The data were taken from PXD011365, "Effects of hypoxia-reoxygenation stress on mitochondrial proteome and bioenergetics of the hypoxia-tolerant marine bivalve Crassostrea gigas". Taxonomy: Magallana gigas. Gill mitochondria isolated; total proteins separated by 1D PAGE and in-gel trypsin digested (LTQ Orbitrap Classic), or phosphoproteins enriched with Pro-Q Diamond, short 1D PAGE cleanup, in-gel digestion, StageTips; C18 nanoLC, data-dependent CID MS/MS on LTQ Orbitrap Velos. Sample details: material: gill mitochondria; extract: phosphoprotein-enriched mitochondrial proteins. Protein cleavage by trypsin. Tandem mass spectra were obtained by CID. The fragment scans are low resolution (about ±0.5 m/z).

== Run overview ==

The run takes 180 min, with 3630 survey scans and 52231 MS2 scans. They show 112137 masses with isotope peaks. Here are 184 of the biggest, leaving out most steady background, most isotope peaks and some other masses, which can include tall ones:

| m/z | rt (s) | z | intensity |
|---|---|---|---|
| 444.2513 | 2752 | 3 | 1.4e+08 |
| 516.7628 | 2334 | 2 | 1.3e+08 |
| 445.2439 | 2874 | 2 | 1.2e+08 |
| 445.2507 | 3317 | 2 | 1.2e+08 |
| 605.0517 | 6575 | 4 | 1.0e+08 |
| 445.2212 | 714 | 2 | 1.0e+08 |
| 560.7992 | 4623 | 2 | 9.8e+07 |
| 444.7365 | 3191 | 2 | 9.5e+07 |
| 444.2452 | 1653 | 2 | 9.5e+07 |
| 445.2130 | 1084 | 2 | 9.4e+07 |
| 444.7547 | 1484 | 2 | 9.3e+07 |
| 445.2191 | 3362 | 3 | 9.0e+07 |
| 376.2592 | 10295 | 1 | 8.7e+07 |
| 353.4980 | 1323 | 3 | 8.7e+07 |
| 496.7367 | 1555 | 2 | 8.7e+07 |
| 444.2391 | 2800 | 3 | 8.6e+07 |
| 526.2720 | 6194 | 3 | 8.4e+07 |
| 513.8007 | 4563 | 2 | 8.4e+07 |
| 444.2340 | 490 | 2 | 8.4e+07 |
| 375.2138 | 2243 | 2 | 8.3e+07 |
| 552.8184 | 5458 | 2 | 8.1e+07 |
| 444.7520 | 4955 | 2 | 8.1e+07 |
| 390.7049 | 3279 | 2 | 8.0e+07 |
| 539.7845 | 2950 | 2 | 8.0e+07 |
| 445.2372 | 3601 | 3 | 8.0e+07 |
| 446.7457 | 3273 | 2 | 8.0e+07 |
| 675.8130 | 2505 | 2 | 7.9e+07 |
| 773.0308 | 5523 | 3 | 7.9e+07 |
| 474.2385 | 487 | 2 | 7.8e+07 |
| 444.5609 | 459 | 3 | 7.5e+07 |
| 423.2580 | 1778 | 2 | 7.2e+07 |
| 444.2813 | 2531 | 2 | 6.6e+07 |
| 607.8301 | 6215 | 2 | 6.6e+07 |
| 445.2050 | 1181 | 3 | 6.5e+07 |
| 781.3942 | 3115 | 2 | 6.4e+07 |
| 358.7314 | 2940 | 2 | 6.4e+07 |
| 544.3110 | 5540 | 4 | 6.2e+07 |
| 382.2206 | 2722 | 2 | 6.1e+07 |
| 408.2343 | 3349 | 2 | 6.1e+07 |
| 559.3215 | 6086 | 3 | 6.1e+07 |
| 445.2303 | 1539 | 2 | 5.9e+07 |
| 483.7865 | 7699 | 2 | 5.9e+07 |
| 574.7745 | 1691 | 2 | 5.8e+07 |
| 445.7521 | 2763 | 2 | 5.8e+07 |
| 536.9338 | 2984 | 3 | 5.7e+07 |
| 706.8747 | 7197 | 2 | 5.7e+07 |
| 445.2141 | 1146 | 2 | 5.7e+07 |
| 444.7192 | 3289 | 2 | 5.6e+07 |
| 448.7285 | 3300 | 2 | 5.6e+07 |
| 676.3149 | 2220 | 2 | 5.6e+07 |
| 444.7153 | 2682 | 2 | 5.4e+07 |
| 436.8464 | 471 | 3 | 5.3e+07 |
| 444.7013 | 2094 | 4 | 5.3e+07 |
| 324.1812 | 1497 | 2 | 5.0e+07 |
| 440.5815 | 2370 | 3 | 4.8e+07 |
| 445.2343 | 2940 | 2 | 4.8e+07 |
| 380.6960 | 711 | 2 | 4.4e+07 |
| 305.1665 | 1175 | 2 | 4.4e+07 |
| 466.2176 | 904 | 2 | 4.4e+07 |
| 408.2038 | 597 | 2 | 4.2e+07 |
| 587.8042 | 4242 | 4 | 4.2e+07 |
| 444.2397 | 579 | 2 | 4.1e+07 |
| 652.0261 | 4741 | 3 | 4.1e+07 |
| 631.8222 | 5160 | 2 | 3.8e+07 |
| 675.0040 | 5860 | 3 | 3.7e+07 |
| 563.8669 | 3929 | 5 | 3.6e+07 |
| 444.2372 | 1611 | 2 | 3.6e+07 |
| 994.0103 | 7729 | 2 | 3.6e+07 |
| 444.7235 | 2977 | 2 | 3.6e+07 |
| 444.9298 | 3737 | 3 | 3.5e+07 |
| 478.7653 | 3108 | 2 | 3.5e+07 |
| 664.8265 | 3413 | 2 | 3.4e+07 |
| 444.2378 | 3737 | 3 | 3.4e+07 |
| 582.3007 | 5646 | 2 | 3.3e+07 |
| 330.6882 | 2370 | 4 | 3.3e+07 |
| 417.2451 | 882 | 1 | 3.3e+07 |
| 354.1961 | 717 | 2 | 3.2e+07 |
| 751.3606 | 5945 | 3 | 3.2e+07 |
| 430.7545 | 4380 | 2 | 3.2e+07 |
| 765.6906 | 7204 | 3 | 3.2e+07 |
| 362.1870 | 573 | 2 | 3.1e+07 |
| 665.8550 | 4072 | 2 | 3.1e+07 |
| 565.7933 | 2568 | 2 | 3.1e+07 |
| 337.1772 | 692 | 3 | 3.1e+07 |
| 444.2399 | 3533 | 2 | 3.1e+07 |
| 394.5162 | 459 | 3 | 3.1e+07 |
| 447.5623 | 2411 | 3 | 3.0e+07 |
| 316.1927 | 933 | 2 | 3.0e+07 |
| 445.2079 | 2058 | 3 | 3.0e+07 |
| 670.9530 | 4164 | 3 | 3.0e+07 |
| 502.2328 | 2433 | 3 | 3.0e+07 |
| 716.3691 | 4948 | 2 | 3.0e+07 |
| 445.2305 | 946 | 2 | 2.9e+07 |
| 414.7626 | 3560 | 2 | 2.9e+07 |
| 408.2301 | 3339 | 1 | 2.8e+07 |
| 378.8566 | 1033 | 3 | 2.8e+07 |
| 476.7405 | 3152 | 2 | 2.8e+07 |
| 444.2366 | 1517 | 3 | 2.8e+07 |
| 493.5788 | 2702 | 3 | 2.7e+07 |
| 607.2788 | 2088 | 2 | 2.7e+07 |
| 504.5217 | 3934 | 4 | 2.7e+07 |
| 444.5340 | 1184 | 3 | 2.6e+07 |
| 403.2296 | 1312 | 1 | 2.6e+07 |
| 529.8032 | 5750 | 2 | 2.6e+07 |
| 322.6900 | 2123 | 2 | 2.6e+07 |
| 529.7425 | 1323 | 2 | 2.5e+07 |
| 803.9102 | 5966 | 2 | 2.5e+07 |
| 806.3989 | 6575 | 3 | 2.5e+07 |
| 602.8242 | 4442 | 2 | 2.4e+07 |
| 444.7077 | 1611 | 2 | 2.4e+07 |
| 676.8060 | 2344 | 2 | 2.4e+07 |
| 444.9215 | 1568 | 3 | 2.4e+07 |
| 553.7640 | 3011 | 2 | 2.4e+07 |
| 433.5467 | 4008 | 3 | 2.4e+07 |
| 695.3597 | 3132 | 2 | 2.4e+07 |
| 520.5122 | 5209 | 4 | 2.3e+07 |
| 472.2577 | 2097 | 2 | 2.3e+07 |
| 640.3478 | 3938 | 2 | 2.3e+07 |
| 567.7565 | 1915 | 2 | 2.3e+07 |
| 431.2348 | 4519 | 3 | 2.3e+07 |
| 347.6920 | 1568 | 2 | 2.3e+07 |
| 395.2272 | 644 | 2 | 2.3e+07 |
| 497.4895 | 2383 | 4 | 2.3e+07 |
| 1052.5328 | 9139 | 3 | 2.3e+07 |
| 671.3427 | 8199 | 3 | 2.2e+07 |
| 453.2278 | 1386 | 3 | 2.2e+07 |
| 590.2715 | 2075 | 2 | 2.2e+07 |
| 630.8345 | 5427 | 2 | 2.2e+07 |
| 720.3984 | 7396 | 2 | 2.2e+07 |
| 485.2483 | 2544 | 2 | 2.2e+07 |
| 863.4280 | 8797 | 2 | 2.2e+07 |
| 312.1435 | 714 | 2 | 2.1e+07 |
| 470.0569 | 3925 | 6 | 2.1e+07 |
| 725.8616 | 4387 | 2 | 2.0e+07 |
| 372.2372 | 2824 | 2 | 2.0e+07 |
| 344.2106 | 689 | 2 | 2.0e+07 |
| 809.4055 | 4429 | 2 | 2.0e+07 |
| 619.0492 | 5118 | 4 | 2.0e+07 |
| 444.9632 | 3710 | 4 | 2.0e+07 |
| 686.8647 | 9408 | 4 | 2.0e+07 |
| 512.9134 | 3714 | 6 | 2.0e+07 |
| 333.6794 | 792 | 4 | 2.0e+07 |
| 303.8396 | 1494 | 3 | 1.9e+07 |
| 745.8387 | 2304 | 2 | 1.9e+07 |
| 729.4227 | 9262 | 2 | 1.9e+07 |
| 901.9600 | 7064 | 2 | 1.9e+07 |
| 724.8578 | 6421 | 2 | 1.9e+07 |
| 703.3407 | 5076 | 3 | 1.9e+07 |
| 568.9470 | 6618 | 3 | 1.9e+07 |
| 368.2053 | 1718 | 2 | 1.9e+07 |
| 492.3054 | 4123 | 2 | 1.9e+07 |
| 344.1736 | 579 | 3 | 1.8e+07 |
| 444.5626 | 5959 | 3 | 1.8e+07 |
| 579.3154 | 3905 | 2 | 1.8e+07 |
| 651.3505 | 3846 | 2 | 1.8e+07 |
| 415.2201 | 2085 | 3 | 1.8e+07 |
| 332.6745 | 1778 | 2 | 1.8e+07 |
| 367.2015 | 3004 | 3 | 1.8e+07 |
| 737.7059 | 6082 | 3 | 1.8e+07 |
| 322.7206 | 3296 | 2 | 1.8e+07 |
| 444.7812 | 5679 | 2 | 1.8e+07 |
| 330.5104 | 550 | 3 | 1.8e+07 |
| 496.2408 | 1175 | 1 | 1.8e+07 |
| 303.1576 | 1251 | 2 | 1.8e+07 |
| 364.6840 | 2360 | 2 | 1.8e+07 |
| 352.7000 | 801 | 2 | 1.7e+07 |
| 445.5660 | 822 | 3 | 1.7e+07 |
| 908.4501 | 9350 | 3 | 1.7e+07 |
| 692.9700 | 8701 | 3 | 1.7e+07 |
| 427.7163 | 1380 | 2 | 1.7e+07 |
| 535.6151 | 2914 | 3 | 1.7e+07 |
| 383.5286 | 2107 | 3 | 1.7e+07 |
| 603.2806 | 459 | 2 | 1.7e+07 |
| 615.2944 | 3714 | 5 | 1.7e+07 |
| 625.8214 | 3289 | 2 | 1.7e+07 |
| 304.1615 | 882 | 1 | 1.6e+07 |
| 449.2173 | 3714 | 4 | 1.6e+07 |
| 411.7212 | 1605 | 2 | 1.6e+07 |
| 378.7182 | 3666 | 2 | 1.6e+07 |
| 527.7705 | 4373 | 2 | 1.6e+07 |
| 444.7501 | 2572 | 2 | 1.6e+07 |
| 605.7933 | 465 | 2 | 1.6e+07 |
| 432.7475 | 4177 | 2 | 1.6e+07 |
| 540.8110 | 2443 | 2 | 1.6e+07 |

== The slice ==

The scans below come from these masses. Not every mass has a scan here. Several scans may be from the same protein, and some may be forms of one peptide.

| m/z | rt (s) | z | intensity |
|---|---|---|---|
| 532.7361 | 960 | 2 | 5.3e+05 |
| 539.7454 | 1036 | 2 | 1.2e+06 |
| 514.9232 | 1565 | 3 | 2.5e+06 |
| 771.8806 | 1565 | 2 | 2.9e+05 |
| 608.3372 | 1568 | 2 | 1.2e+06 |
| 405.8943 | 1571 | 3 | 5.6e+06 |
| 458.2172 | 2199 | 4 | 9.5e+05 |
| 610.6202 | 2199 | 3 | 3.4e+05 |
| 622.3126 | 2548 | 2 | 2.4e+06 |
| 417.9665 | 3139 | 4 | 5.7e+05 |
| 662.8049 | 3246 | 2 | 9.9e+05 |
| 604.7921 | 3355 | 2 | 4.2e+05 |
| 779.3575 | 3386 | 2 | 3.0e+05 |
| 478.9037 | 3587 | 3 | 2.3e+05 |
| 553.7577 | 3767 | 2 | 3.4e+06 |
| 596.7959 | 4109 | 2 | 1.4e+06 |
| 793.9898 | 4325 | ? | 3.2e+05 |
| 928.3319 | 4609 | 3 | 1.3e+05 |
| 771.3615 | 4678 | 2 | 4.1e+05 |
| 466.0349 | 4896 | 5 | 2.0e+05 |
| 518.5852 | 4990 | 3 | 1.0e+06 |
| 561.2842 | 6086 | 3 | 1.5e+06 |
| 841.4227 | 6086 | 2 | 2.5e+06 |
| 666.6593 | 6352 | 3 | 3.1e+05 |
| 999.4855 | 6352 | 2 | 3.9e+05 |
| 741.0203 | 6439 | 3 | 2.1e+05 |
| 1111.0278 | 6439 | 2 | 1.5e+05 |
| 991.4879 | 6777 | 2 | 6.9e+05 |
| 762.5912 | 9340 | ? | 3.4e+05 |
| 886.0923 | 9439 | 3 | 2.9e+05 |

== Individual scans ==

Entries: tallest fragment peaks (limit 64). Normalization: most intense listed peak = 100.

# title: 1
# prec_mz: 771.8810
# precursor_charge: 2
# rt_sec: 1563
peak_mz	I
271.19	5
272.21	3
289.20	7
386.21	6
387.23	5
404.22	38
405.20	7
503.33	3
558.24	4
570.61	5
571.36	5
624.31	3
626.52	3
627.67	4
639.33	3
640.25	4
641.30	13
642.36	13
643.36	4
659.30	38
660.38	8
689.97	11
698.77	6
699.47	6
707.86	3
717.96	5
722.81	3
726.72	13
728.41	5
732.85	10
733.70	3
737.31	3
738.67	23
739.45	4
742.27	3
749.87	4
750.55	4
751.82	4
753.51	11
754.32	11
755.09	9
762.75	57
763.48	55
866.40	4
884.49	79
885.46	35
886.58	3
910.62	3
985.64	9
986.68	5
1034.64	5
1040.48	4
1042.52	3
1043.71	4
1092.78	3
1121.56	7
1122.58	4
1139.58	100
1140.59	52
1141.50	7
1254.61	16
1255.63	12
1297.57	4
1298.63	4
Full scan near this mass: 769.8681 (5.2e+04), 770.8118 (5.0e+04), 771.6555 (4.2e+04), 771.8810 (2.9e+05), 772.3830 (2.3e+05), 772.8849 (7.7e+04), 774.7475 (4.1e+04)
Match: C(cam)KDPGTPGGAVQEVK
Certainty: 99%
Source protein: Sushi, von Willebrand factor type A, EGF and pentraxin domain-containing protein 1 (A0A8W8JQB4, Magallana gigas)
Peak labels: b2-H2O (271.19), b2 (289.20), b3-H2O (386.21), b3 (404.22), b3 13C (405.20), y4 (503.33), b5 (558.24), b6-H2O (641.30), b6 (659.30), b6 13C (660.38), b14-H2O^2+ (689.97), prec-H2O^2+ (762.75), y9-H2O (866.40), y9 (884.49), y9 13C (885.46), y10 (985.64), y10 13C (986.68), b11 (1040.48), y11 (1042.52), y12-H2O (1121.56), y12 (1139.58), y12 13C (1140.59), y13 (1254.61), y13 13C (1255.63), b13 (1297.57), b13 13C (1298.63)

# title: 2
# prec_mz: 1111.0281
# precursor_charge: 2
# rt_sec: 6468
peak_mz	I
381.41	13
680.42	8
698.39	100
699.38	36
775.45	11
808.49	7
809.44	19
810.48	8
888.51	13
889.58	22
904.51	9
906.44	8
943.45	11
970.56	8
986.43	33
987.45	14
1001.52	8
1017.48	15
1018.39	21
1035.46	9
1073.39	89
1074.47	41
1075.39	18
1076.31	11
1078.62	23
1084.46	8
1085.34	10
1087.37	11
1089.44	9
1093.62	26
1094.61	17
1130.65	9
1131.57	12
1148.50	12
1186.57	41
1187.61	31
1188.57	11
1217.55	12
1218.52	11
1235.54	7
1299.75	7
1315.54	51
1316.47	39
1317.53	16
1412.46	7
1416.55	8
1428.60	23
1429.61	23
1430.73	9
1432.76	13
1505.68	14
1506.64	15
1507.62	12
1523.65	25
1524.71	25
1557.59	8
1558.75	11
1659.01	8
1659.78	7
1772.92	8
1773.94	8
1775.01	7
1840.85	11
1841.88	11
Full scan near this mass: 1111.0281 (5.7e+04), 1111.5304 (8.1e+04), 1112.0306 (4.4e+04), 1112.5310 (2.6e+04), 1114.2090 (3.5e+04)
Match: YTALNTEIELSC(cam)QPGYSFK
Certainty: 99%
Source protein: Sushi, von Willebrand factor type A, EGF and pentraxin domain-containing protein 1 (A0A8W8JQB4, Magallana gigas)
Peak labels: y6 (698.39), y6 13C (699.38), b7-H2O (775.45), y7-H2O (808.49), b8-H2O (888.51), b8 (906.44), y16^2+ (943.45), y8 (986.43), y8 13C (987.45), b9-H2O (1017.48), b9-NH3 (1018.39), b9 (1035.46), y9 (1073.39), y9 13C (1074.47), b10-NH3 (1131.57), b10 (1148.50), y10 (1186.57), y10 13C (1187.61), b11-H2O (1217.55), b11 (1235.54), y11 (1315.54), y11 13C (1316.47), y12 (1428.60), y12 13C (1429.61), b13-H2O (1505.68), b13-NH3 (1506.64), b13-NH3 13C (1507.62), b13 (1523.65), b13 13C (1524.71), y13 (1557.59), y15 (1772.92), y15 13C (1773.94), b16 (1840.85), b16 13C (1841.88)

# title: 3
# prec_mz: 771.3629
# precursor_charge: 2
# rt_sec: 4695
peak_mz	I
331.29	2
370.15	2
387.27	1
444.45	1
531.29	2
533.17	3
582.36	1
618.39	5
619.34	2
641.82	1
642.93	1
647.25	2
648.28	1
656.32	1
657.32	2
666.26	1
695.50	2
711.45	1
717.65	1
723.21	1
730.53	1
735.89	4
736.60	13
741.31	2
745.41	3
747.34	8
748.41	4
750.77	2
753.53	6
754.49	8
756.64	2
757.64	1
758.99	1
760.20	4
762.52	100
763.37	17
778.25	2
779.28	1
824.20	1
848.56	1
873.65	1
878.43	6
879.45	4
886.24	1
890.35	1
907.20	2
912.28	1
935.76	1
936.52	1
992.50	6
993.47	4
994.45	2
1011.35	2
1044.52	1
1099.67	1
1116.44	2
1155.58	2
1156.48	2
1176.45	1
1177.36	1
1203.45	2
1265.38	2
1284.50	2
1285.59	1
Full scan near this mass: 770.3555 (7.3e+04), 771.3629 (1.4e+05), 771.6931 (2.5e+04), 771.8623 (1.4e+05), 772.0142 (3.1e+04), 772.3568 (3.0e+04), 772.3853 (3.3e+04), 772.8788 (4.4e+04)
Match: QEEYNMESSIALK
Certainty: 99%
Source protein: Sushi, von Willebrand factor type A, EGF and pentraxin domain-containing protein 1 (A0A8W8JQB4, Magallana gigas)
Peak labels: y3 (331.29), b4-NH3 (533.17), y6 (618.39), y6 13C (619.34), b5-NH3 (647.25), b5-NH3 13C (648.28), y7 (747.34), y7 13C (748.41), prec-H2O^2+ (762.52), b6-NH3 (778.25), b6-NH3 13C (779.28), y8 (878.43), y8 13C (879.45), y9 (992.50), y10 (1155.58), y10 13C (1156.48)

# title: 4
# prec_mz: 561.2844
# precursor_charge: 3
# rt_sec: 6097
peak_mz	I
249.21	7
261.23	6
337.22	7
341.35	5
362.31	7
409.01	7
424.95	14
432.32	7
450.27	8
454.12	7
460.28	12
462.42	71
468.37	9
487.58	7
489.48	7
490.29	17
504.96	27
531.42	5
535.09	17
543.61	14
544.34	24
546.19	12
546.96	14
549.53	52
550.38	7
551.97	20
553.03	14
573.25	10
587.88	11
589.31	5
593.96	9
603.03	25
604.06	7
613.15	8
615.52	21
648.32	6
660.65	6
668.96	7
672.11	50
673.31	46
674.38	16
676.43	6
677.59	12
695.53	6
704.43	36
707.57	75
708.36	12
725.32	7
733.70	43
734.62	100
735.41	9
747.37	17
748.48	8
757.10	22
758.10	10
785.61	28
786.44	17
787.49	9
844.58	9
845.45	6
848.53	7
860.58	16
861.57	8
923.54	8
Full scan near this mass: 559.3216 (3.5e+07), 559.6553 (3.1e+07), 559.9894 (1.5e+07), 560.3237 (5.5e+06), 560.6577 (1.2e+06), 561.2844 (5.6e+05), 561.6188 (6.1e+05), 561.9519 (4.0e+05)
Match: ESNFLGSVTGSLQSQK
Certainty: 99%
Source protein: Sushi, von Willebrand factor type A, EGF and pentraxin domain-containing protein 1 (A0A8W8JQB4, Magallana gigas)
Peak labels: y3 (362.31), y8^2+ (424.95), b9^2+ (468.37), y4 (490.29), y11^2+ (546.19), b5-H2O (573.25), b12-H2O^2+ (587.88), y12-H2O^2+ (593.96), y12^2+ (603.03), b6 (648.32), y13^2+ (676.43), b14^2+ (704.43), y14^2+ (733.70), y7 (747.37), y7 13C (748.48), y8 (848.53)

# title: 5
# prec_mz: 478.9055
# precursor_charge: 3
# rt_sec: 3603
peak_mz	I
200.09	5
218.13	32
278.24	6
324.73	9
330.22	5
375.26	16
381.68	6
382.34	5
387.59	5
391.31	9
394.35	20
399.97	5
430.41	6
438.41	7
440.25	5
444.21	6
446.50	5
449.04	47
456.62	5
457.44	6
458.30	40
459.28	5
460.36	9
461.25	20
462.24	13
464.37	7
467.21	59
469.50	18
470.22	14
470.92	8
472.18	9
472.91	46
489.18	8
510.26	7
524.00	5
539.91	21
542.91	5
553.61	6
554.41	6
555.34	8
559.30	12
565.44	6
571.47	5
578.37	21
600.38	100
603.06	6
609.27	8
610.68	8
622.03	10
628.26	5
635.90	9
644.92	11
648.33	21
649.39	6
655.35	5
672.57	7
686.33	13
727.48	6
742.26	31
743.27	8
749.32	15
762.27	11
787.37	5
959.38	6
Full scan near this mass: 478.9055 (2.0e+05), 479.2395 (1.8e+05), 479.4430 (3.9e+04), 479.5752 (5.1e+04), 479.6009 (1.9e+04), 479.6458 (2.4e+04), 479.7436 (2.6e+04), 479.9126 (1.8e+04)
Match: KETVPMTWEDAK
Certainty: 90%
Source protein: Sushi, von Willebrand factor type A, EGF and pentraxin domain-containing protein 1 (A0A8W8JQB4, Magallana gigas)
Peak labels: y2-H2O (200.09), y2 (218.13), b5^2+ (278.24), y5^2+ (324.73), y6^2+ (375.26), b7^2+ (394.35), b4-H2O (440.25), y4-H2O (444.21), b4 (458.30), b4 13C (459.28), y4 (462.24), prec-H2O^3+ (472.91), y8^2+ (489.18), b5 (555.34), b10-H2O^2+ (600.38), b10^2+ (609.27), b11-H2O^2+ (635.90), b11^2+ or y11-H2O^2+ (644.92), y5 (648.33), y5 13C (649.39), b6 (686.33), y6 (749.32), b7 (787.37)

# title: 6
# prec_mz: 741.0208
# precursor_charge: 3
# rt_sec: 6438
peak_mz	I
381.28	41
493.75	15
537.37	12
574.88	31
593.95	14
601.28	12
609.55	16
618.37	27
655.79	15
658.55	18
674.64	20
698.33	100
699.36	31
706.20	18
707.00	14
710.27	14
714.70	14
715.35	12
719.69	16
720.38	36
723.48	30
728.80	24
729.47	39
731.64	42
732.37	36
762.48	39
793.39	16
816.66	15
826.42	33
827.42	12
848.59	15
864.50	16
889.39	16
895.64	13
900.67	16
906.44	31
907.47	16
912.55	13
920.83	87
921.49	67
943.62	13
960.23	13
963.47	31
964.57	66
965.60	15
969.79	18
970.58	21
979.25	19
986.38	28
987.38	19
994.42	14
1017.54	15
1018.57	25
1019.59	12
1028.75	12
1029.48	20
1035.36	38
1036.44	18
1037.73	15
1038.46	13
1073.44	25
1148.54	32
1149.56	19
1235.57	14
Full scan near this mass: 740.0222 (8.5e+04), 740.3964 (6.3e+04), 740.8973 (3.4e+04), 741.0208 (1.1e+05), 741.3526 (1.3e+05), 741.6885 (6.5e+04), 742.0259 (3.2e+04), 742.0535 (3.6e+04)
The same neutral mass as scan 2, in a different charge state. Recurring here: that scan's b8, b9, b10, b11, y6, y8, y9 and y16^2+.
Match: YTALNTEIELSC(cam)QPGYSFK
Certainty: 99%
Source protein: Sushi, von Willebrand factor type A, EGF and pentraxin domain-containing protein 1 (A0A8W8JQB4, Magallana gigas)
Peak labels: y3 (381.28), y8^2+ (493.75), y9^2+ (537.37), b10^2+ (574.88), y10^2+ (593.95), y5 (601.28), b11^2+ (618.37), y11^2+ (658.55), y6 (698.33), y6 13C (699.36), y12^2+ (714.70), b13^2+ (762.48), b7 (793.39), y7 (826.42), y7 13C (827.42), b8-NH3 (889.39), b8 (906.44), b8 13C (907.47), b16^2+ (920.83), y16^2+ (943.62), b17^2+ (964.57), y17^2+ (979.25), y8 (986.38), y8 13C (987.38), b9 (1035.36), b9 13C (1036.44), b18^2+ (1038.46), y9 (1073.44), b10 (1148.54), b10 13C (1149.56), b11 (1235.57)

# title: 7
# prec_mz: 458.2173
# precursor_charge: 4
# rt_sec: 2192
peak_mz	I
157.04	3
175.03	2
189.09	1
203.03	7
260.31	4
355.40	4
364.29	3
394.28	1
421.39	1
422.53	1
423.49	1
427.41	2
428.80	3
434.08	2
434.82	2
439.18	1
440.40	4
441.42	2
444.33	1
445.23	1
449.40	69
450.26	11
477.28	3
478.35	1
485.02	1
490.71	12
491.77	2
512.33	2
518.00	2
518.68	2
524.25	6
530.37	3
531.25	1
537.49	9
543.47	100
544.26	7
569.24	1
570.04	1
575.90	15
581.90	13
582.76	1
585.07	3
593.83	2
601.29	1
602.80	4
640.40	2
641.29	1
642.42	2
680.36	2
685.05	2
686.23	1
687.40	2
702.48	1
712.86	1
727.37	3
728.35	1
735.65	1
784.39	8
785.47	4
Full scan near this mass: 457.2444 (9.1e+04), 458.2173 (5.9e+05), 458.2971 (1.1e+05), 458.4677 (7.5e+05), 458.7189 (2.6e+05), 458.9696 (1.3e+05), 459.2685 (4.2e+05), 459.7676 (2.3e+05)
Match: SDGTWSHPKPSC(cam)TEIK
Certainty: 95%
Source protein: Sushi, von Willebrand factor type A, EGF and pentraxin domain-containing protein 1 (A0A8W8JQB4, Magallana gigas)
Peak labels: b2 (203.03), y14-H2O^3+ (537.49), y14^3+ (543.47), y15-H2O^3+ (575.90), y15^3+ or b11-H2O^2+ (581.90)

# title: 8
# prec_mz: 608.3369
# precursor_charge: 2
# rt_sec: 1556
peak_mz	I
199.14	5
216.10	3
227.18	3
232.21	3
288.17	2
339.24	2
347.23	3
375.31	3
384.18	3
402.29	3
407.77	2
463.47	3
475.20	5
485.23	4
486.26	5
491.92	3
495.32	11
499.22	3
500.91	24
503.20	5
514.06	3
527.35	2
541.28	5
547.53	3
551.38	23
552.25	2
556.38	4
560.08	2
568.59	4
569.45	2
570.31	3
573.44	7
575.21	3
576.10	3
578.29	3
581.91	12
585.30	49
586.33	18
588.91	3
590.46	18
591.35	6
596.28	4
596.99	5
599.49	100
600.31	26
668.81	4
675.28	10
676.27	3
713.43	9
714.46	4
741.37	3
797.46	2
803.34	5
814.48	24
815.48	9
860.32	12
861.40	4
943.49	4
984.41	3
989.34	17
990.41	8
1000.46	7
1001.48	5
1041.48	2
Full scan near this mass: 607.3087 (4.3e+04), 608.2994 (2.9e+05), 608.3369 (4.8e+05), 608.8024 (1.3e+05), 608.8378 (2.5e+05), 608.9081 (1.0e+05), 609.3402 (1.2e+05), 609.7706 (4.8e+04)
Match: NTGETKPISLR
Certainty: 99%
Source protein: Sushi, von Willebrand factor type A, EGF and pentraxin domain-containing protein 1 (A0A8W8JQB4, Magallana gigas)
Peak labels: b2-NH3 (199.14), b2 (216.10), y2 (288.17), y3 (375.31), b4-H2O (384.18), y7^2+ (407.77), a5 (475.20), b5-H2O (485.23), y9^2+ (500.91), b5 (503.20), y10^2+ (551.38), y5 (585.30), y5 13C (586.33), prec-H2O^2+ (599.49), y6 (713.43), y6 13C (714.46), y7-NH3 (797.46), y7 (814.48), y7 13C (815.48), y8 (943.49), y9 (1000.46), y9 13C (1001.48), b10 (1041.48)

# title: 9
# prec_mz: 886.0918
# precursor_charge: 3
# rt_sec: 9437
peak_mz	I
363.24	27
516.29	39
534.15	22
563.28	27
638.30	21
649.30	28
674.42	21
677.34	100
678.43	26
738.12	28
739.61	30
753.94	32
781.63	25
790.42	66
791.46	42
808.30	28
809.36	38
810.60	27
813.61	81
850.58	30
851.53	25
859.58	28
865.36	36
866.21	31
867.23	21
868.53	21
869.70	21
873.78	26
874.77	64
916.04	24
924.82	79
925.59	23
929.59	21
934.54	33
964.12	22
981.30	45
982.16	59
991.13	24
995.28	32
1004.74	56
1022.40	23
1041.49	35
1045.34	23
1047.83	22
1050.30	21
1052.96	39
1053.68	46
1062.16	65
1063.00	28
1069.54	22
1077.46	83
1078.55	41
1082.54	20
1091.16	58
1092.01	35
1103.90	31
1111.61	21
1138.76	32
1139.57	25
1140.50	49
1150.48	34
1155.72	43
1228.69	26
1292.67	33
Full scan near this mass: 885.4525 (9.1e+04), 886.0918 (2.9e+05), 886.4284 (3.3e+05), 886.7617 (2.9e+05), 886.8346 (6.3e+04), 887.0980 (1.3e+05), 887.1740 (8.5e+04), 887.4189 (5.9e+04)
Match: AEFSVDC(cam)PMLTLSQWTINSLTDK
Certainty: 99%
Source protein: Sushi, von Willebrand factor type A, EGF and pentraxin domain-containing protein 1 (A0A8W8JQB4, Magallana gigas)
Peak labels: y3 (363.24), b5 (534.15), y5 (563.28), b6 (649.30), y6 (677.34), y6 13C (678.43), y13^2+ (753.94), y7 (790.42), y7 13C (791.46), b7 (809.36), y16^2+ or b16-H2O^2+ (924.82), y17^2+ (1004.74), b18^2+ (1047.83), y18^2+ (1062.16), y9 (1077.46), y9 13C (1078.55), b19^2+ (1091.16), y19^2+ (1111.61), b20-H2O^2+ (1138.76), b10 (1150.48), y21^2+ (1228.69), y11 (1292.67)

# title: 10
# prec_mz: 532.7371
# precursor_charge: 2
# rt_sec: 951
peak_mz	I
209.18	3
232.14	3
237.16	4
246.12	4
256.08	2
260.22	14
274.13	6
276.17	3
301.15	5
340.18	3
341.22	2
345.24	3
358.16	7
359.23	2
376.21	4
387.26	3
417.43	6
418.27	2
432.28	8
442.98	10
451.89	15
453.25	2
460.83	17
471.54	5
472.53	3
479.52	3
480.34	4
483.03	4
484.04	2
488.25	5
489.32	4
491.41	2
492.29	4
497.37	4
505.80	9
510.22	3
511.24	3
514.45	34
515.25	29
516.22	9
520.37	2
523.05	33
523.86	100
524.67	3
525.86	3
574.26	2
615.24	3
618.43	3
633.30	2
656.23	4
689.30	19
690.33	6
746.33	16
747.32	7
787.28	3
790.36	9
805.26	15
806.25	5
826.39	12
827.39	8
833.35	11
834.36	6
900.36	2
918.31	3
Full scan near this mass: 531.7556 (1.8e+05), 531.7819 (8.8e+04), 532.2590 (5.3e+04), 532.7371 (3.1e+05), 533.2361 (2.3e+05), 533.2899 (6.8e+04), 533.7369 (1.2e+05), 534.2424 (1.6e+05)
Match: SGSSGPC(cam)GDIK
Certainty: 99%
Source protein: Sushi, von Willebrand factor type A, EGF and pentraxin domain-containing protein 1 (A0A8W8JQB4, Magallana gigas)
Peak labels: b3 (232.14), y2 (260.22), b4-H2O (301.15), b5 (376.21), y4 (432.28), y9-H2O^2+ (451.89), y9^2+ (460.83), prec-H2O^2+ (523.86), y5-H2O (574.26), b7-H2O (615.24), b7 (633.30), y6 (689.30), y7 (746.33), y7 13C (747.32), b9-H2O (787.28), b9 (805.26), b9 13C (806.25), y8 (833.35), y8 13C (834.36), b10-H2O (900.36), b10 (918.31)

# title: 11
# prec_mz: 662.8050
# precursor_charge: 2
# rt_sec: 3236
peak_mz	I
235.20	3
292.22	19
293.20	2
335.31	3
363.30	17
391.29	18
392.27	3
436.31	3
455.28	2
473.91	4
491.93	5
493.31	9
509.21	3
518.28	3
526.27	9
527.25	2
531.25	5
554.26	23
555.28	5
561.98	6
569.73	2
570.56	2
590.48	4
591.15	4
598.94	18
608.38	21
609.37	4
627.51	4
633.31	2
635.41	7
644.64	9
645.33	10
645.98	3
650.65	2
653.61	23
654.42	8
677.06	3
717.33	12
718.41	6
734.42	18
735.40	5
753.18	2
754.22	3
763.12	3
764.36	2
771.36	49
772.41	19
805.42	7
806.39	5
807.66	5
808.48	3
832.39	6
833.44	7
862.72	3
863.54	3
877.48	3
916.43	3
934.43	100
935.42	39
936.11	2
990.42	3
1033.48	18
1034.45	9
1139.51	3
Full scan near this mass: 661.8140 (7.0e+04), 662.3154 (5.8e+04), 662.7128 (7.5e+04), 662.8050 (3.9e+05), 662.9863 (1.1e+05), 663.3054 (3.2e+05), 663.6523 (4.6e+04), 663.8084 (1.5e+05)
Match: unknown

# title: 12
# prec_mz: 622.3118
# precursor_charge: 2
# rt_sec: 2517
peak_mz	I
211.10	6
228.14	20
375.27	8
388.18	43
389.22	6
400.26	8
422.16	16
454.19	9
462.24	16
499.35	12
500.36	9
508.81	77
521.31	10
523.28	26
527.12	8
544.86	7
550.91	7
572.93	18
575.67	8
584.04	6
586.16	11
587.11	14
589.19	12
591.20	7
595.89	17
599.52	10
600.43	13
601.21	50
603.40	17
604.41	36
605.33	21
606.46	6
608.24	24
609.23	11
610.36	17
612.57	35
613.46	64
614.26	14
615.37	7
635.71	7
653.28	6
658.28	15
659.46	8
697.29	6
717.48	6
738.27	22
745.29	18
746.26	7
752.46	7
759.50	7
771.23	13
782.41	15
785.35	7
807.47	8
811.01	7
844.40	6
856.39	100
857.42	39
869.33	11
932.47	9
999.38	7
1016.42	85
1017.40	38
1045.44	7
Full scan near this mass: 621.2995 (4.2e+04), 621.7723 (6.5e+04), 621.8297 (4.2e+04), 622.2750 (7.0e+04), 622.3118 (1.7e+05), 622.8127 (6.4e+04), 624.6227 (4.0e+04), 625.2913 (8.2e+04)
Match: VQC(cam)PTPVSPMK
Certainty: 99%
Source protein: Sushi, von Willebrand factor type A, EGF and pentraxin domain-containing protein 1 (A0A8W8JQB4, Magallana gigas)
Peak labels: b2-NH3 (211.10), b2 (228.14), y3 (375.27), b3 (388.18), b3 13C (389.22), y4 (462.24), y9^2+ (508.81), y10^2+ (572.93), b5 (586.16), prec-H2O^2+ (613.46), y6 (658.28), y7 (759.50), b7 (782.41), y8 (856.39), y8 13C (857.42), b8 (869.33), y9-NH3 (999.38), y9 (1016.42), y9 13C (1017.40)

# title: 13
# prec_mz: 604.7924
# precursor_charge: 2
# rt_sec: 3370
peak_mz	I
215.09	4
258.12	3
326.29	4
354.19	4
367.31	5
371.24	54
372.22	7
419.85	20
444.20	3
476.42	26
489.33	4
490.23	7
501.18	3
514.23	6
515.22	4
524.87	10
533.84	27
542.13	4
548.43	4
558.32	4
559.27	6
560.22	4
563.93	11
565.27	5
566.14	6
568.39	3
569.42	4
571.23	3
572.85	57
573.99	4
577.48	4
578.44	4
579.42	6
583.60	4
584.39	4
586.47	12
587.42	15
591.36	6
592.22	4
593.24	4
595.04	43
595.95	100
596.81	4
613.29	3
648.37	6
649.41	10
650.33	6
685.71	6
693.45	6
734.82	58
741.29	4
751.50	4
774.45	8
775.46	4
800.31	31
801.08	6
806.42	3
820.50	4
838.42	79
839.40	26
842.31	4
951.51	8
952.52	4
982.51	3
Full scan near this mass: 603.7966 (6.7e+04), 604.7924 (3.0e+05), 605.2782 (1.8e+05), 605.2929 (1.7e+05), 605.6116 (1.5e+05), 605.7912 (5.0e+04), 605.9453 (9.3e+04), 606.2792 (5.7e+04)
Match: C(cam)PLPQVM(ox)YGK
Certainty: 99%
Source protein: Sushi, von Willebrand factor type A, EGF and pentraxin domain-containing protein 1 (A0A8W8JQB4, Magallana gigas)
Peak labels: b2 (258.12), y3 (367.31), b3 or y6^2+ (371.24), y7^2+ (419.85), y8^2+ (476.42), y4 (514.23), y9^2+ (524.87), prec-H2O^2+ (595.95), y5 (613.29), y6 (741.29), y7 (838.42), y7 13C (839.40), b7 (842.31), y8 (951.51), y8 13C (952.52)

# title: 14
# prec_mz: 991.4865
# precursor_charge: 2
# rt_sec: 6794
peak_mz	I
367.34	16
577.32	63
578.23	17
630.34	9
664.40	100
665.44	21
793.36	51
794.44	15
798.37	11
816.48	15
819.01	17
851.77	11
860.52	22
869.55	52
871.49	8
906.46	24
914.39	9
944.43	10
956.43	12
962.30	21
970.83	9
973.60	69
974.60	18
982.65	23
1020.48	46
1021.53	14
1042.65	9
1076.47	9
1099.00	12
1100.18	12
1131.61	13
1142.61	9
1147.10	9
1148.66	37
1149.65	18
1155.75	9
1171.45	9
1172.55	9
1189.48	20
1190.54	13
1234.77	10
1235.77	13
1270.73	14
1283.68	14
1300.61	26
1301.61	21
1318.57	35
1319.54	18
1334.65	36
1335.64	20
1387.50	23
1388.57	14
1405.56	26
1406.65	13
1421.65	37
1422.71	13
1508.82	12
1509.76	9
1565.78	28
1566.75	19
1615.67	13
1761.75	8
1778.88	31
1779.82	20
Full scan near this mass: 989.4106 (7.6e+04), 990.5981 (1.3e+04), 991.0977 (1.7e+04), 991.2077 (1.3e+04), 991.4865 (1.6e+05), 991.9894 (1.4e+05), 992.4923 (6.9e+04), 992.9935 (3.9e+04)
Match: MLTAGSSWQNLESPLYGK
Certainty: 99%
Source protein: Sushi, von Willebrand factor type A, EGF and pentraxin domain-containing protein 1 (A0A8W8JQB4, Magallana gigas)
Peak labels: y5 (577.32), y5 13C (578.23), b7-H2O (630.34), y6 (664.40), y6 13C (665.44), y7 (793.36), y7 13C (794.44), b8-H2O (816.48), y15^2+ (819.01), y16-H2O^2+ (860.52), y16^2+ (869.55), y8 (906.46), b9-H2O (944.43), b9 (962.30), prec-H2O^2+ (982.65), y9 (1020.48), y9 13C (1021.53), b10 (1076.47), y10 (1148.66), y10 13C (1149.65), b11-H2O (1171.45), b11 (1189.48), b11 13C (1190.54), b12-H2O (1300.61), b12-H2O 13C (1301.61), b12 (1318.57), b12 13C (1319.54), y11 (1334.65), y11 13C (1335.64), b13-H2O (1387.50), b13 (1405.56), b13 13C (1406.65), y12 (1421.65), y12 13C (1422.71), y13 (1508.82), y13 13C (1509.76), y14 (1565.78), y14 13C (1566.75), b15 (1615.67), b16-NH3 (1761.75), b16 (1778.88), b16 13C (1779.82)

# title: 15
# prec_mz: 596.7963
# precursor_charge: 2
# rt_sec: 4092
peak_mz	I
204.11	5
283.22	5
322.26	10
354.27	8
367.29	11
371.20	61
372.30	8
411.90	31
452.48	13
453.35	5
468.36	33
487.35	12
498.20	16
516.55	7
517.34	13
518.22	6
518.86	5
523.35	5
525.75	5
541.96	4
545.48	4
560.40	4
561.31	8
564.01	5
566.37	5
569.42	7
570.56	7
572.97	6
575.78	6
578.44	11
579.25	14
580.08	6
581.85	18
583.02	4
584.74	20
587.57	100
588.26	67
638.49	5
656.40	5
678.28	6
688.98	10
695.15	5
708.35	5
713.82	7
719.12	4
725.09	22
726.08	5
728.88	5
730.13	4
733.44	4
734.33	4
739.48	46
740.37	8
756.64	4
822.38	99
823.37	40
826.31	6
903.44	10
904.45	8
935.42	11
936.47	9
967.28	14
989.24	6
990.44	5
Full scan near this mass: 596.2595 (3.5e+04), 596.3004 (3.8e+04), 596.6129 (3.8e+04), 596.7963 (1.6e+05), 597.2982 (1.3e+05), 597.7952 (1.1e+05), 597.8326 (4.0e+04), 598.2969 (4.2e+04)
Compared with scan 13, this peptide measures about 15.99 Da lighter. Recurring here: scan 13's y3. Moved by the same mass, divided by the ion's charge: scan 13's b7 to 826.31, y4 to 498.20, y6 to 725.09, y7 to 822.38, y7^2+ to 411.90.
Match: C(cam)PLPQVMYGK
Certainty: 99%
Source protein: Sushi, von Willebrand factor type A, EGF and pentraxin domain-containing protein 1 (A0A8W8JQB4, Magallana gigas)
Peak labels: y2 (204.11), y3 (367.29), b3 (371.20), b3 13C (372.30), y7^2+ (411.90), b4 or y8^2+ (468.36), y4 (498.20), b5-NH3 (579.25), b5-NH3 13C (580.08), prec-H2O^2+ (587.57), b6-NH3 (678.28), y6-NH3 (708.35), y6 (725.09), y6 13C (726.08), y7 (822.38), y7 13C (823.37), b7 (826.31), y8 (935.42), y8 13C (936.47)

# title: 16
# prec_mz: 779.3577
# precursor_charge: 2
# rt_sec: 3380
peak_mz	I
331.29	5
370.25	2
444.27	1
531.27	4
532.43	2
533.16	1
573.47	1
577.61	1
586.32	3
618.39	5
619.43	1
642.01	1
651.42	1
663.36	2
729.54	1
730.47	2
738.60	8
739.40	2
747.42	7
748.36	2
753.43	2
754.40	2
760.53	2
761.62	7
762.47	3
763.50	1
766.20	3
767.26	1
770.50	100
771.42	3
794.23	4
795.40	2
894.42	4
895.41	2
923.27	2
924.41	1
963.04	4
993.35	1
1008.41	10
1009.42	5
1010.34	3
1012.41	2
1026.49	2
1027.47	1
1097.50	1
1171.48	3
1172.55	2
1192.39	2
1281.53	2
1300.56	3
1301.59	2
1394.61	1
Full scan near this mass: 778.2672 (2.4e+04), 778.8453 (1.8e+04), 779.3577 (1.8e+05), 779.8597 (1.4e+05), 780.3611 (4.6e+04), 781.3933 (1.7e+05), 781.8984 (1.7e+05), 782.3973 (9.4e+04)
Compared with scan 3, the neutral mass is about 15.99 Da heavier. The peaks in common include scan 3's y3, y6 and y7. Shifted by that mass: scan 3's y8 to 894.42, y9 to 1008.41, y10 to 1171.48.
Match: QEEYNM(ox)ESSIALK
Certainty: 99%
Source protein: Sushi, von Willebrand factor type A, EGF and pentraxin domain-containing protein 1 (A0A8W8JQB4, Magallana gigas)
Peak labels: y3 (331.29), y4 (444.27), y5 (531.27), y5 13C (532.43), b4-NH3 (533.16), y10^2+ (586.32), y6 (618.39), y6 13C (619.43), y7-NH3 (730.47), y7 (747.42), y7 13C (748.36), prec-H2O^2+ (770.50), b6-NH3 (794.23), b6-NH3 13C (795.40), y8 (894.42), y8 13C (895.41), b7-NH3 (923.27), b7-NH3 13C (924.41), y9 (1008.41), y10 (1171.48), y10 13C (1172.55), y11 (1300.56), y11 13C (1301.59)

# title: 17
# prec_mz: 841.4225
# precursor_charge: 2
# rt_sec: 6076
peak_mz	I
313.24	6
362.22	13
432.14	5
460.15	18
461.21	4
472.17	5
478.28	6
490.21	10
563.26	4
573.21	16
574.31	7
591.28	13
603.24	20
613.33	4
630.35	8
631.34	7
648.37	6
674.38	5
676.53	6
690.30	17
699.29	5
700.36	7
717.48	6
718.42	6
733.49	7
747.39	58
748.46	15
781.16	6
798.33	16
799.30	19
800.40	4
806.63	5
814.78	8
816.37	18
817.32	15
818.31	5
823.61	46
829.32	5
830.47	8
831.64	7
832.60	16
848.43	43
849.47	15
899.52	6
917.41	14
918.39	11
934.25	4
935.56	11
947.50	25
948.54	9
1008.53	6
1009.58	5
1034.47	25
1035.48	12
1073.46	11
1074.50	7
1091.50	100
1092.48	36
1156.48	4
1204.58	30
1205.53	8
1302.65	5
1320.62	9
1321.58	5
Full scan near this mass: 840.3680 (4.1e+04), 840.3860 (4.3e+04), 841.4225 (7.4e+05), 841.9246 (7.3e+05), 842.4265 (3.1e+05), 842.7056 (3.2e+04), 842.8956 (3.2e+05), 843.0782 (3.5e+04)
The same neutral mass as scan 4, at another charge and at about the same time. Shared peaks include scan 4's b6, y3, y4, y7, y8, y13^2+ and y14^2+.
Match: ESNFLGSVTGSLQSQK
Certainty: 99%
Source protein: Sushi, von Willebrand factor type A, EGF and pentraxin domain-containing protein 1 (A0A8W8JQB4, Magallana gigas)
Peak labels: b3-H2O (313.24), y3 (362.22), b4-H2O (460.15), y4-H2O (472.17), b4 (478.28), y4 (490.21), a5 (563.26), b5-H2O (573.21), b5 (591.28), y5 (603.24), b6-H2O (630.35), b6 (648.37), y13^2+ (676.53), y6 (690.30), b7-H2O (717.48), y14^2+ (733.49), y7 (747.39), y7 13C (748.46), b8-H2O (816.37), y8-H2O (830.47), prec-H2O^2+ (832.60), y8 (848.43), y8 13C (849.47), b9-H2O (917.41), b9 (935.56), y9 (947.50), y9 13C (948.54), y10 (1034.47), y10 13C (1035.48), y11-H2O (1073.46), y11 (1091.50), y11 13C (1092.48), y12 (1204.58), y12 13C (1205.53), b13-H2O (1302.65), b13 (1320.62), b13 13C (1321.58)

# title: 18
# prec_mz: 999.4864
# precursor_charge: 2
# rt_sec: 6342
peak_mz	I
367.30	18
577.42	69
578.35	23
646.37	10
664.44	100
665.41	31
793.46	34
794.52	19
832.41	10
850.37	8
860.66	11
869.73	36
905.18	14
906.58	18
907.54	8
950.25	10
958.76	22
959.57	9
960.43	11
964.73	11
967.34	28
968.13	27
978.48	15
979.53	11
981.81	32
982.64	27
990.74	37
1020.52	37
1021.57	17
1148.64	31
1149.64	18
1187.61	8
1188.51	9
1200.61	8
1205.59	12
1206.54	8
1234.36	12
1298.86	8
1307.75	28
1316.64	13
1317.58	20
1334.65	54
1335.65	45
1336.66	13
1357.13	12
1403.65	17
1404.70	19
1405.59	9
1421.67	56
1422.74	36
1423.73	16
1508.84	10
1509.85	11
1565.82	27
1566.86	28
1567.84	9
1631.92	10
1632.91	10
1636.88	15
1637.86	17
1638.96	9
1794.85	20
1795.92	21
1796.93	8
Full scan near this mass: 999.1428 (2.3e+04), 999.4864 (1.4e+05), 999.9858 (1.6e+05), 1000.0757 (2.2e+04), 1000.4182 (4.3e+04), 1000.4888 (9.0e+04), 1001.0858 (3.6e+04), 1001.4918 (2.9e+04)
Against scan 14, the neutral mass is about 16.00 Da heavier. Recurring here: scan 14's y6, y7, y8, y9, y10, y13, y14 and y16^2+. Moved by the same mass: that scan's b9 to 978.48, b11 to 1205.59, b15 to 1631.92, b16 to 1794.85.
Match: M(ox)LTAGSSWQNLESPLYGK
Certainty: 99%
Source protein: Sushi, von Willebrand factor type A, EGF and pentraxin domain-containing protein 1 (A0A8W8JQB4, Magallana gigas)
Peak labels: y3 (367.30), y5 (577.42), y5 13C (578.35), b7-H2O or y6-H2O (646.37), y6 (664.44), y6 13C (665.41), y7 (793.46), y7 13C (794.52), b8-H2O (832.41), b8 (850.37), y16-H2O^2+ (860.66), y16^2+ (869.73), y8 (906.58), y8 13C (907.54), b9-H2O (960.43), b9 (978.48), b9 13C (979.53), prec-H2O^2+ (990.74), y9 (1020.52), y9 13C (1021.57), y10 (1148.64), y10 13C (1149.64), b11-H2O (1187.61), b11-NH3 (1188.51), b11 (1205.59), b11 13C (1206.54), b12-H2O (1316.64), b12-NH3 (1317.58), y11 or b12 (1334.65), b13-H2O (1403.65), b13-NH3 or y12-NH3 (1404.70), y12 or b13 (1421.67), y13 (1508.84), y13 13C (1509.85), y14 (1565.82), y14 13C (1566.86), b15 (1631.92), b15 13C (1632.91), y15 (1636.88), y15 13C (1637.86), b16 (1794.85), b16 13C (1795.92)

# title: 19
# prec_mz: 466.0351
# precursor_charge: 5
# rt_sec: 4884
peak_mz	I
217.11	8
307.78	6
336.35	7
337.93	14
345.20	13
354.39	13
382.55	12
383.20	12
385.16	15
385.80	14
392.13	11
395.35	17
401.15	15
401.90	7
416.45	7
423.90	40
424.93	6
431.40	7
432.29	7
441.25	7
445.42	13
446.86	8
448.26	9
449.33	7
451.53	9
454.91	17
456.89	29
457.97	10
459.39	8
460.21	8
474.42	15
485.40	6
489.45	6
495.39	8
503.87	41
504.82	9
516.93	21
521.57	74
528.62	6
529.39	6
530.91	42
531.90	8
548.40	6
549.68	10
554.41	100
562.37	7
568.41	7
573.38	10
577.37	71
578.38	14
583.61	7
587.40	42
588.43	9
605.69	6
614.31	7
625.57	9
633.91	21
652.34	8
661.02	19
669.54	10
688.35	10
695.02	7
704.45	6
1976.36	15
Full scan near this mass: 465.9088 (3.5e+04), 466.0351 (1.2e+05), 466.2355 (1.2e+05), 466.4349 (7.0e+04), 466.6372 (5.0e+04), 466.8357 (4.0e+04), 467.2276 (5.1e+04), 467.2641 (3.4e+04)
Match: LMGAPKPHDIIFC(cam)GN(deam)GGYIHK
Certainty: 80%
Source protein: Sushi, von Willebrand factor type A, EGF and pentraxin domain-containing protein 1 (A0A8W8JQB4, Magallana gigas), if the peptide is right
Peak labels: a2 (217.11), y6^2+ (337.93), a4 (345.20), b10^3+ (354.39), y10^3+ (385.16), b11^3+ (392.13), y7^2+ (395.35), y8^2+ (423.90), b12^3+ (441.25), b9^2+ (474.42), y9^2+ (503.87), b10^2+ (530.91), y10-H2O^2+ (568.41), y10^2+ (577.37), b11^2+ (587.40), y11^2+ (633.91), b12^2+ (661.02), y19^3+ (695.02)

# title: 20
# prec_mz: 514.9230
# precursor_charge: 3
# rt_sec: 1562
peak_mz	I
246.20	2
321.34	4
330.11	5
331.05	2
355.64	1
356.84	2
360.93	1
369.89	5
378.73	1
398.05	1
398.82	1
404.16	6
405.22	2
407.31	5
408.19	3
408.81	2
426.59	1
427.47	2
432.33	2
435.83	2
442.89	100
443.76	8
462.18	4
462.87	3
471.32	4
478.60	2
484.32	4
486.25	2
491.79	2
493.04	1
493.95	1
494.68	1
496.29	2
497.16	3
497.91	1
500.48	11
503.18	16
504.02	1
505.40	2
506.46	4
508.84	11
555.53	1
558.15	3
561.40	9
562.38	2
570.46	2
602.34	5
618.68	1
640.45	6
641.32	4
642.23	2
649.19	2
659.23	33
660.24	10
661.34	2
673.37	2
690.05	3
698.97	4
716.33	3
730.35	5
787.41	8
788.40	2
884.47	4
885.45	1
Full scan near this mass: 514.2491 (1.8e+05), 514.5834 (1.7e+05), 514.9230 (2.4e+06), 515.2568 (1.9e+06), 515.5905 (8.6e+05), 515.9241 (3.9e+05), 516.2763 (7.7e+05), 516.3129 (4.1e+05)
Same neutral mass as scan 1, at another charge and at about the same time. Shared peaks include scan 1's b3, b5, b6, y4 and y9.
Match: C(cam)KDPGTPGGAVQEVK
Certainty: 99%
Source protein: Sushi, von Willebrand factor type A, EGF and pentraxin domain-containing protein 1 (A0A8W8JQB4, Magallana gigas)
Peak labels: b6^2+ (330.11), b3 (404.16), b3 13C (405.22), b8^2+ (407.31), y9^2+ (442.89), b10^2+ (471.32), y4 (503.18), y4 13C (504.02), prec-H2O^3+ (508.84), b5 (558.15), y12-H2O^2+ (561.40), y5 (602.34), b6 (659.23), b6 13C (660.24), b14^2+ (698.97), y7 (730.35), y8 (787.41), y8 13C (788.40), y9 (884.47), y9 13C (885.45)

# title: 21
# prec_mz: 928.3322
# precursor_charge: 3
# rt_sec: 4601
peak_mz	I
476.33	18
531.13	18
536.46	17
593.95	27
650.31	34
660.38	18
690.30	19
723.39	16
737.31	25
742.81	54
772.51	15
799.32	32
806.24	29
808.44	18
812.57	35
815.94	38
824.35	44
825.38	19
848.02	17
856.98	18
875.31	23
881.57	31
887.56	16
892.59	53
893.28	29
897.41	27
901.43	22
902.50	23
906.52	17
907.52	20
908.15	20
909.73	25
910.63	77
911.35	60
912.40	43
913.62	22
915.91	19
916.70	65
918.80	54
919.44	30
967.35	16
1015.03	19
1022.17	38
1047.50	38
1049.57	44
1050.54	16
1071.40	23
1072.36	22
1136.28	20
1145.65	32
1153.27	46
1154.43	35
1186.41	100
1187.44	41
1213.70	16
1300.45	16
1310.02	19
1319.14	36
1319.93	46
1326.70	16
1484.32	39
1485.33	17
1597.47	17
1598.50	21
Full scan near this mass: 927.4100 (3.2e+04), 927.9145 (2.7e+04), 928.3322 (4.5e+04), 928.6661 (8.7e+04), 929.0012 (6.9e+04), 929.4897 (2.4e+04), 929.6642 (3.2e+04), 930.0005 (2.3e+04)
Match: C(cam)DGQNDC(cam)GDMSDEIDC(cam)SSSC(pam)SELK
Certainty: 75%
Source protein: Sushi, von Willebrand factor type A, EGF and pentraxin domain-containing protein 1 (A0A8W8JQB4, Magallana gigas), if the peptide is right
Peak labels: y4 (476.33), y9^2+ (536.46), y10^2+ (593.95), y5 (650.31), b6 (690.30), y6 (737.31), b13^2+ (742.81), y13^2+ (772.51), b14^2+ (799.32), y14^2+ (815.94), y7 (824.35), y7 13C (825.38), b15^2+ (856.98), y15^2+ (881.57), y8-H2O (893.28), y8 (911.35), y8 13C (912.40), y17^2+ (967.35), b9 (1022.17), y18^2+ (1047.50), y9 (1071.40), b10-NH3 (1136.28), b10 (1153.27), y10 (1186.41), y10 13C (1187.44), b23-H2O^2+ (1310.02), b23^2+ (1319.14), b13 (1484.32), b13 13C (1485.33), b14 (1597.47), b14 13C (1598.50)

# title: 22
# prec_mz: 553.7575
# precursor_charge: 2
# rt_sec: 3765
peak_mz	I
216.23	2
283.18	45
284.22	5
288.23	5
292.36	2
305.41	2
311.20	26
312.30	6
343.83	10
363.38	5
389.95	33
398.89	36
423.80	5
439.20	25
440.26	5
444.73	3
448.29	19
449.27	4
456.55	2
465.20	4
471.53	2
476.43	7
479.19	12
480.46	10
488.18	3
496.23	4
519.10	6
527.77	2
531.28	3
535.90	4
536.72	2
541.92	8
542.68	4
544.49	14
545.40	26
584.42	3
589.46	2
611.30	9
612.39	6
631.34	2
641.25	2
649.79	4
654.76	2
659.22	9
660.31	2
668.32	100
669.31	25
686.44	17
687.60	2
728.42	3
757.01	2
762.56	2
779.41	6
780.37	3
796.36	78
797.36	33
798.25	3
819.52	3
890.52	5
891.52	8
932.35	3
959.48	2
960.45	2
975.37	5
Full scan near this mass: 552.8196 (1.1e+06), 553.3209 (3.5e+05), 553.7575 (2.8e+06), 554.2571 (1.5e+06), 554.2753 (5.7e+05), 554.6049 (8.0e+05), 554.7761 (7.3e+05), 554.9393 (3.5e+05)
Match: FYQGYC(cam)LR
Certainty: 99%
Source protein: Sushi, von Willebrand factor type A, EGF and pentraxin domain-containing protein 1 (A0A8W8JQB4, Magallana gigas)
Peak labels: a2 (283.18), y2 (288.23), b2 (311.20), y6^2+ (398.89), b3 (439.20), b3 13C (440.26), y3 (448.29), y3 13C (449.27), b4-NH3 (479.19), y7^2+ (480.46), b4 (496.23), y4 (611.30), b5-H2O (641.25), b5 (659.22), b5 13C (660.31), y5 (668.32), y5 13C (669.31), y6-NH3 (779.41), y6-NH3 13C (780.37), y6 (796.36), y6 13C (797.36), b7 (932.35), y7 (959.48)

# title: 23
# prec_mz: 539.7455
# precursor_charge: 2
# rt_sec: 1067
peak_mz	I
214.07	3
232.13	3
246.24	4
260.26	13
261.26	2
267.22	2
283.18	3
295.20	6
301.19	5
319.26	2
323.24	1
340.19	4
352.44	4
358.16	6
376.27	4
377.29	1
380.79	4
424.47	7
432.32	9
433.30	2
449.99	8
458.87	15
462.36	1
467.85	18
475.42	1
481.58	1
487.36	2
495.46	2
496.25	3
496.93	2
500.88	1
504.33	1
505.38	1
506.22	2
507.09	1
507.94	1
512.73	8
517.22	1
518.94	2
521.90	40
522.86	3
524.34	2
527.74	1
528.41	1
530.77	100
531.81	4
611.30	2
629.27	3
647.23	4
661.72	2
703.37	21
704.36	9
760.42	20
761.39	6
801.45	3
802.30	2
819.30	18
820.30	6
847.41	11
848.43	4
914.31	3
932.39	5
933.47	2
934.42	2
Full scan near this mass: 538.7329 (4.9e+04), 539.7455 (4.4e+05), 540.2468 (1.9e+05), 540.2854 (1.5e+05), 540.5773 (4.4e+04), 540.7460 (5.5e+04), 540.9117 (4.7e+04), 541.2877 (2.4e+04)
Relative to scan 10, the neutral mass is about 14.02 Da heavier. Recurring here: that scan's b3, b5, y2 and y4. Moved by the same mass: that scan's b7 to 647.23, b9 to 819.30, b10 to 932.39, y6 to 703.37, y7 to 760.42.
Match: SGSSGPC(pam)GDIK
Certainty: 70%
Source protein: Sushi, von Willebrand factor type A, EGF and pentraxin domain-containing protein 1 (A0A8W8JQB4, Magallana gigas), if the peptide is right
Peak labels: b3-H2O (214.07), b3 (232.13), y2 (260.26), b4-H2O (301.19), b5 (376.27), b5 13C (377.29), y7^2+ (380.79), y4 (432.32), y4 13C (433.30), y9-H2O^2+ (458.87), y9^2+ (467.85), y10^2+ (496.25), prec-H2O^2+ (530.77), b7-H2O (629.27), b7 (647.23), y6 (703.37), y7 (760.42), y7 13C (761.39), b9-H2O (801.45), b9-H2O 13C (802.30), b9 (819.30), b9 13C (820.30), y8 (847.41), y8 13C (848.43), b10-H2O (914.31), b10 (932.39), b10 13C (933.47), y9 (934.42)

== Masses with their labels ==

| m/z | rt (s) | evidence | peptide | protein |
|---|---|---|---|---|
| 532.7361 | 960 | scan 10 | SGSSGPC(cam)GDIK | Sushi, von Willebrand factor type A, EGF and pentraxin domain-containing protein 1 (A0A8W8JQB4) |
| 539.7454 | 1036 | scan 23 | SGSSGPC(pam)GDIK (uncertain) | Sushi, von Willebrand factor type A, EGF and pentraxin domain-containing protein 1 (A0A8W8JQB4), if the peptide is right |
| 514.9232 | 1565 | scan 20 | C(cam)KDPGTPGGAVQEVK | Sushi, von Willebrand factor type A, EGF and pentraxin domain-containing protein 1 (A0A8W8JQB4) |
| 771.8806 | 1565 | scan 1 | C(cam)KDPGTPGGAVQEVK | Sushi, von Willebrand factor type A, EGF and pentraxin domain-containing protein 1 (A0A8W8JQB4) |
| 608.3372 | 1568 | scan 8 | NTGETKPISLR | Sushi, von Willebrand factor type A, EGF and pentraxin domain-containing protein 1 (A0A8W8JQB4) |
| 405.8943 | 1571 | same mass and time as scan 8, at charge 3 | NTGETKPISLR | Sushi, von Willebrand factor type A, EGF and pentraxin domain-containing protein 1 (A0A8W8JQB4) |
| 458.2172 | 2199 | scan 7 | SDGTWSHPKPSC(cam)TEIK | Sushi, von Willebrand factor type A, EGF and pentraxin domain-containing protein 1 (A0A8W8JQB4) |
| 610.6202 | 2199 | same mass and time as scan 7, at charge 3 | SDGTWSHPKPSC(cam)TEIK | Sushi, von Willebrand factor type A, EGF and pentraxin domain-containing protein 1 (A0A8W8JQB4) |
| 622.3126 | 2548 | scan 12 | VQC(cam)PTPVSPMK | Sushi, von Willebrand factor type A, EGF and pentraxin domain-containing protein 1 (A0A8W8JQB4) |
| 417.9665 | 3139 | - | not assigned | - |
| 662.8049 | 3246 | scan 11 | not assigned | - |
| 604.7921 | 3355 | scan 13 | C(cam)PLPQVM(ox)YGK | Sushi, von Willebrand factor type A, EGF and pentraxin domain-containing protein 1 (A0A8W8JQB4) |
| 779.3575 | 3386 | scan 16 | QEEYNM(ox)ESSIALK | Sushi, von Willebrand factor type A, EGF and pentraxin domain-containing protein 1 (A0A8W8JQB4) |
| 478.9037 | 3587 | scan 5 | KETVPMTWEDAK | Sushi, von Willebrand factor type A, EGF and pentraxin domain-containing protein 1 (A0A8W8JQB4) |
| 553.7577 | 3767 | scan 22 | FYQGYC(cam)LR | Sushi, von Willebrand factor type A, EGF and pentraxin domain-containing protein 1 (A0A8W8JQB4) |
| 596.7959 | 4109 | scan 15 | C(cam)PLPQVMYGK | Sushi, von Willebrand factor type A, EGF and pentraxin domain-containing protein 1 (A0A8W8JQB4) |
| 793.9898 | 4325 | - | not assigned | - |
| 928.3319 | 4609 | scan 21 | C(cam)DGQNDC(cam)GDMSDEIDC(cam)SSSC(pam)SELK (uncertain) | Sushi, von Willebrand factor type A, EGF and pentraxin domain-containing protein 1 (A0A8W8JQB4), if the peptide is right |
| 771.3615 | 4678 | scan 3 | QEEYNMESSIALK | Sushi, von Willebrand factor type A, EGF and pentraxin domain-containing protein 1 (A0A8W8JQB4) |
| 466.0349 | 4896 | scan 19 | LMGAPKPHDIIFC(cam)GN(deam)GGYIHK (uncertain) | Sushi, von Willebrand factor type A, EGF and pentraxin domain-containing protein 1 (A0A8W8JQB4), if the peptide is right |
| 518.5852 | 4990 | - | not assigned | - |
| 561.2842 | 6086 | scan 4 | ESNFLGSVTGSLQSQK | Sushi, von Willebrand factor type A, EGF and pentraxin domain-containing protein 1 (A0A8W8JQB4) |
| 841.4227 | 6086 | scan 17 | ESNFLGSVTGSLQSQK | Sushi, von Willebrand factor type A, EGF and pentraxin domain-containing protein 1 (A0A8W8JQB4) |
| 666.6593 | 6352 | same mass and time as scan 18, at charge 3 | M(ox)LTAGSSWQNLESPLYGK | Sushi, von Willebrand factor type A, EGF and pentraxin domain-containing protein 1 (A0A8W8JQB4) |
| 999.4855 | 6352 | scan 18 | M(ox)LTAGSSWQNLESPLYGK | Sushi, von Willebrand factor type A, EGF and pentraxin domain-containing protein 1 (A0A8W8JQB4) |
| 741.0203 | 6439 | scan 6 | YTALNTEIELSC(cam)QPGYSFK | Sushi, von Willebrand factor type A, EGF and pentraxin domain-containing protein 1 (A0A8W8JQB4) |
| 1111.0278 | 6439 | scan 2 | YTALNTEIELSC(cam)QPGYSFK | Sushi, von Willebrand factor type A, EGF and pentraxin domain-containing protein 1 (A0A8W8JQB4) |
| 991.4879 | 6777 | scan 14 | MLTAGSSWQNLESPLYGK | Sushi, von Willebrand factor type A, EGF and pentraxin domain-containing protein 1 (A0A8W8JQB4) |
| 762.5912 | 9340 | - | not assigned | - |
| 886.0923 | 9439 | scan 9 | AEFSVDC(cam)PMLTLSQWTINSLTDK | Sushi, von Willebrand factor type A, EGF and pentraxin domain-containing protein 1 (A0A8W8JQB4) |

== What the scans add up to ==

- Scans 1, 2, 3, 4, 5, 6, 7, 8, 9, 10, 12, 13, 14, 15, 16, 17, 18, 20 and 22: 13 peptides of Sushi, von Willebrand factor type A, EGF and pentraxin domain-containing protein 1 (A0A8W8JQB4, Magallana gigas). These scans cover residues 42-61, 278-293, 336-353, 478-488, 552-606, 729-754, 838-848, 912-922 and 1107-1121 of its 3097 residues. Scans 19, 21 and 23 may belong here too.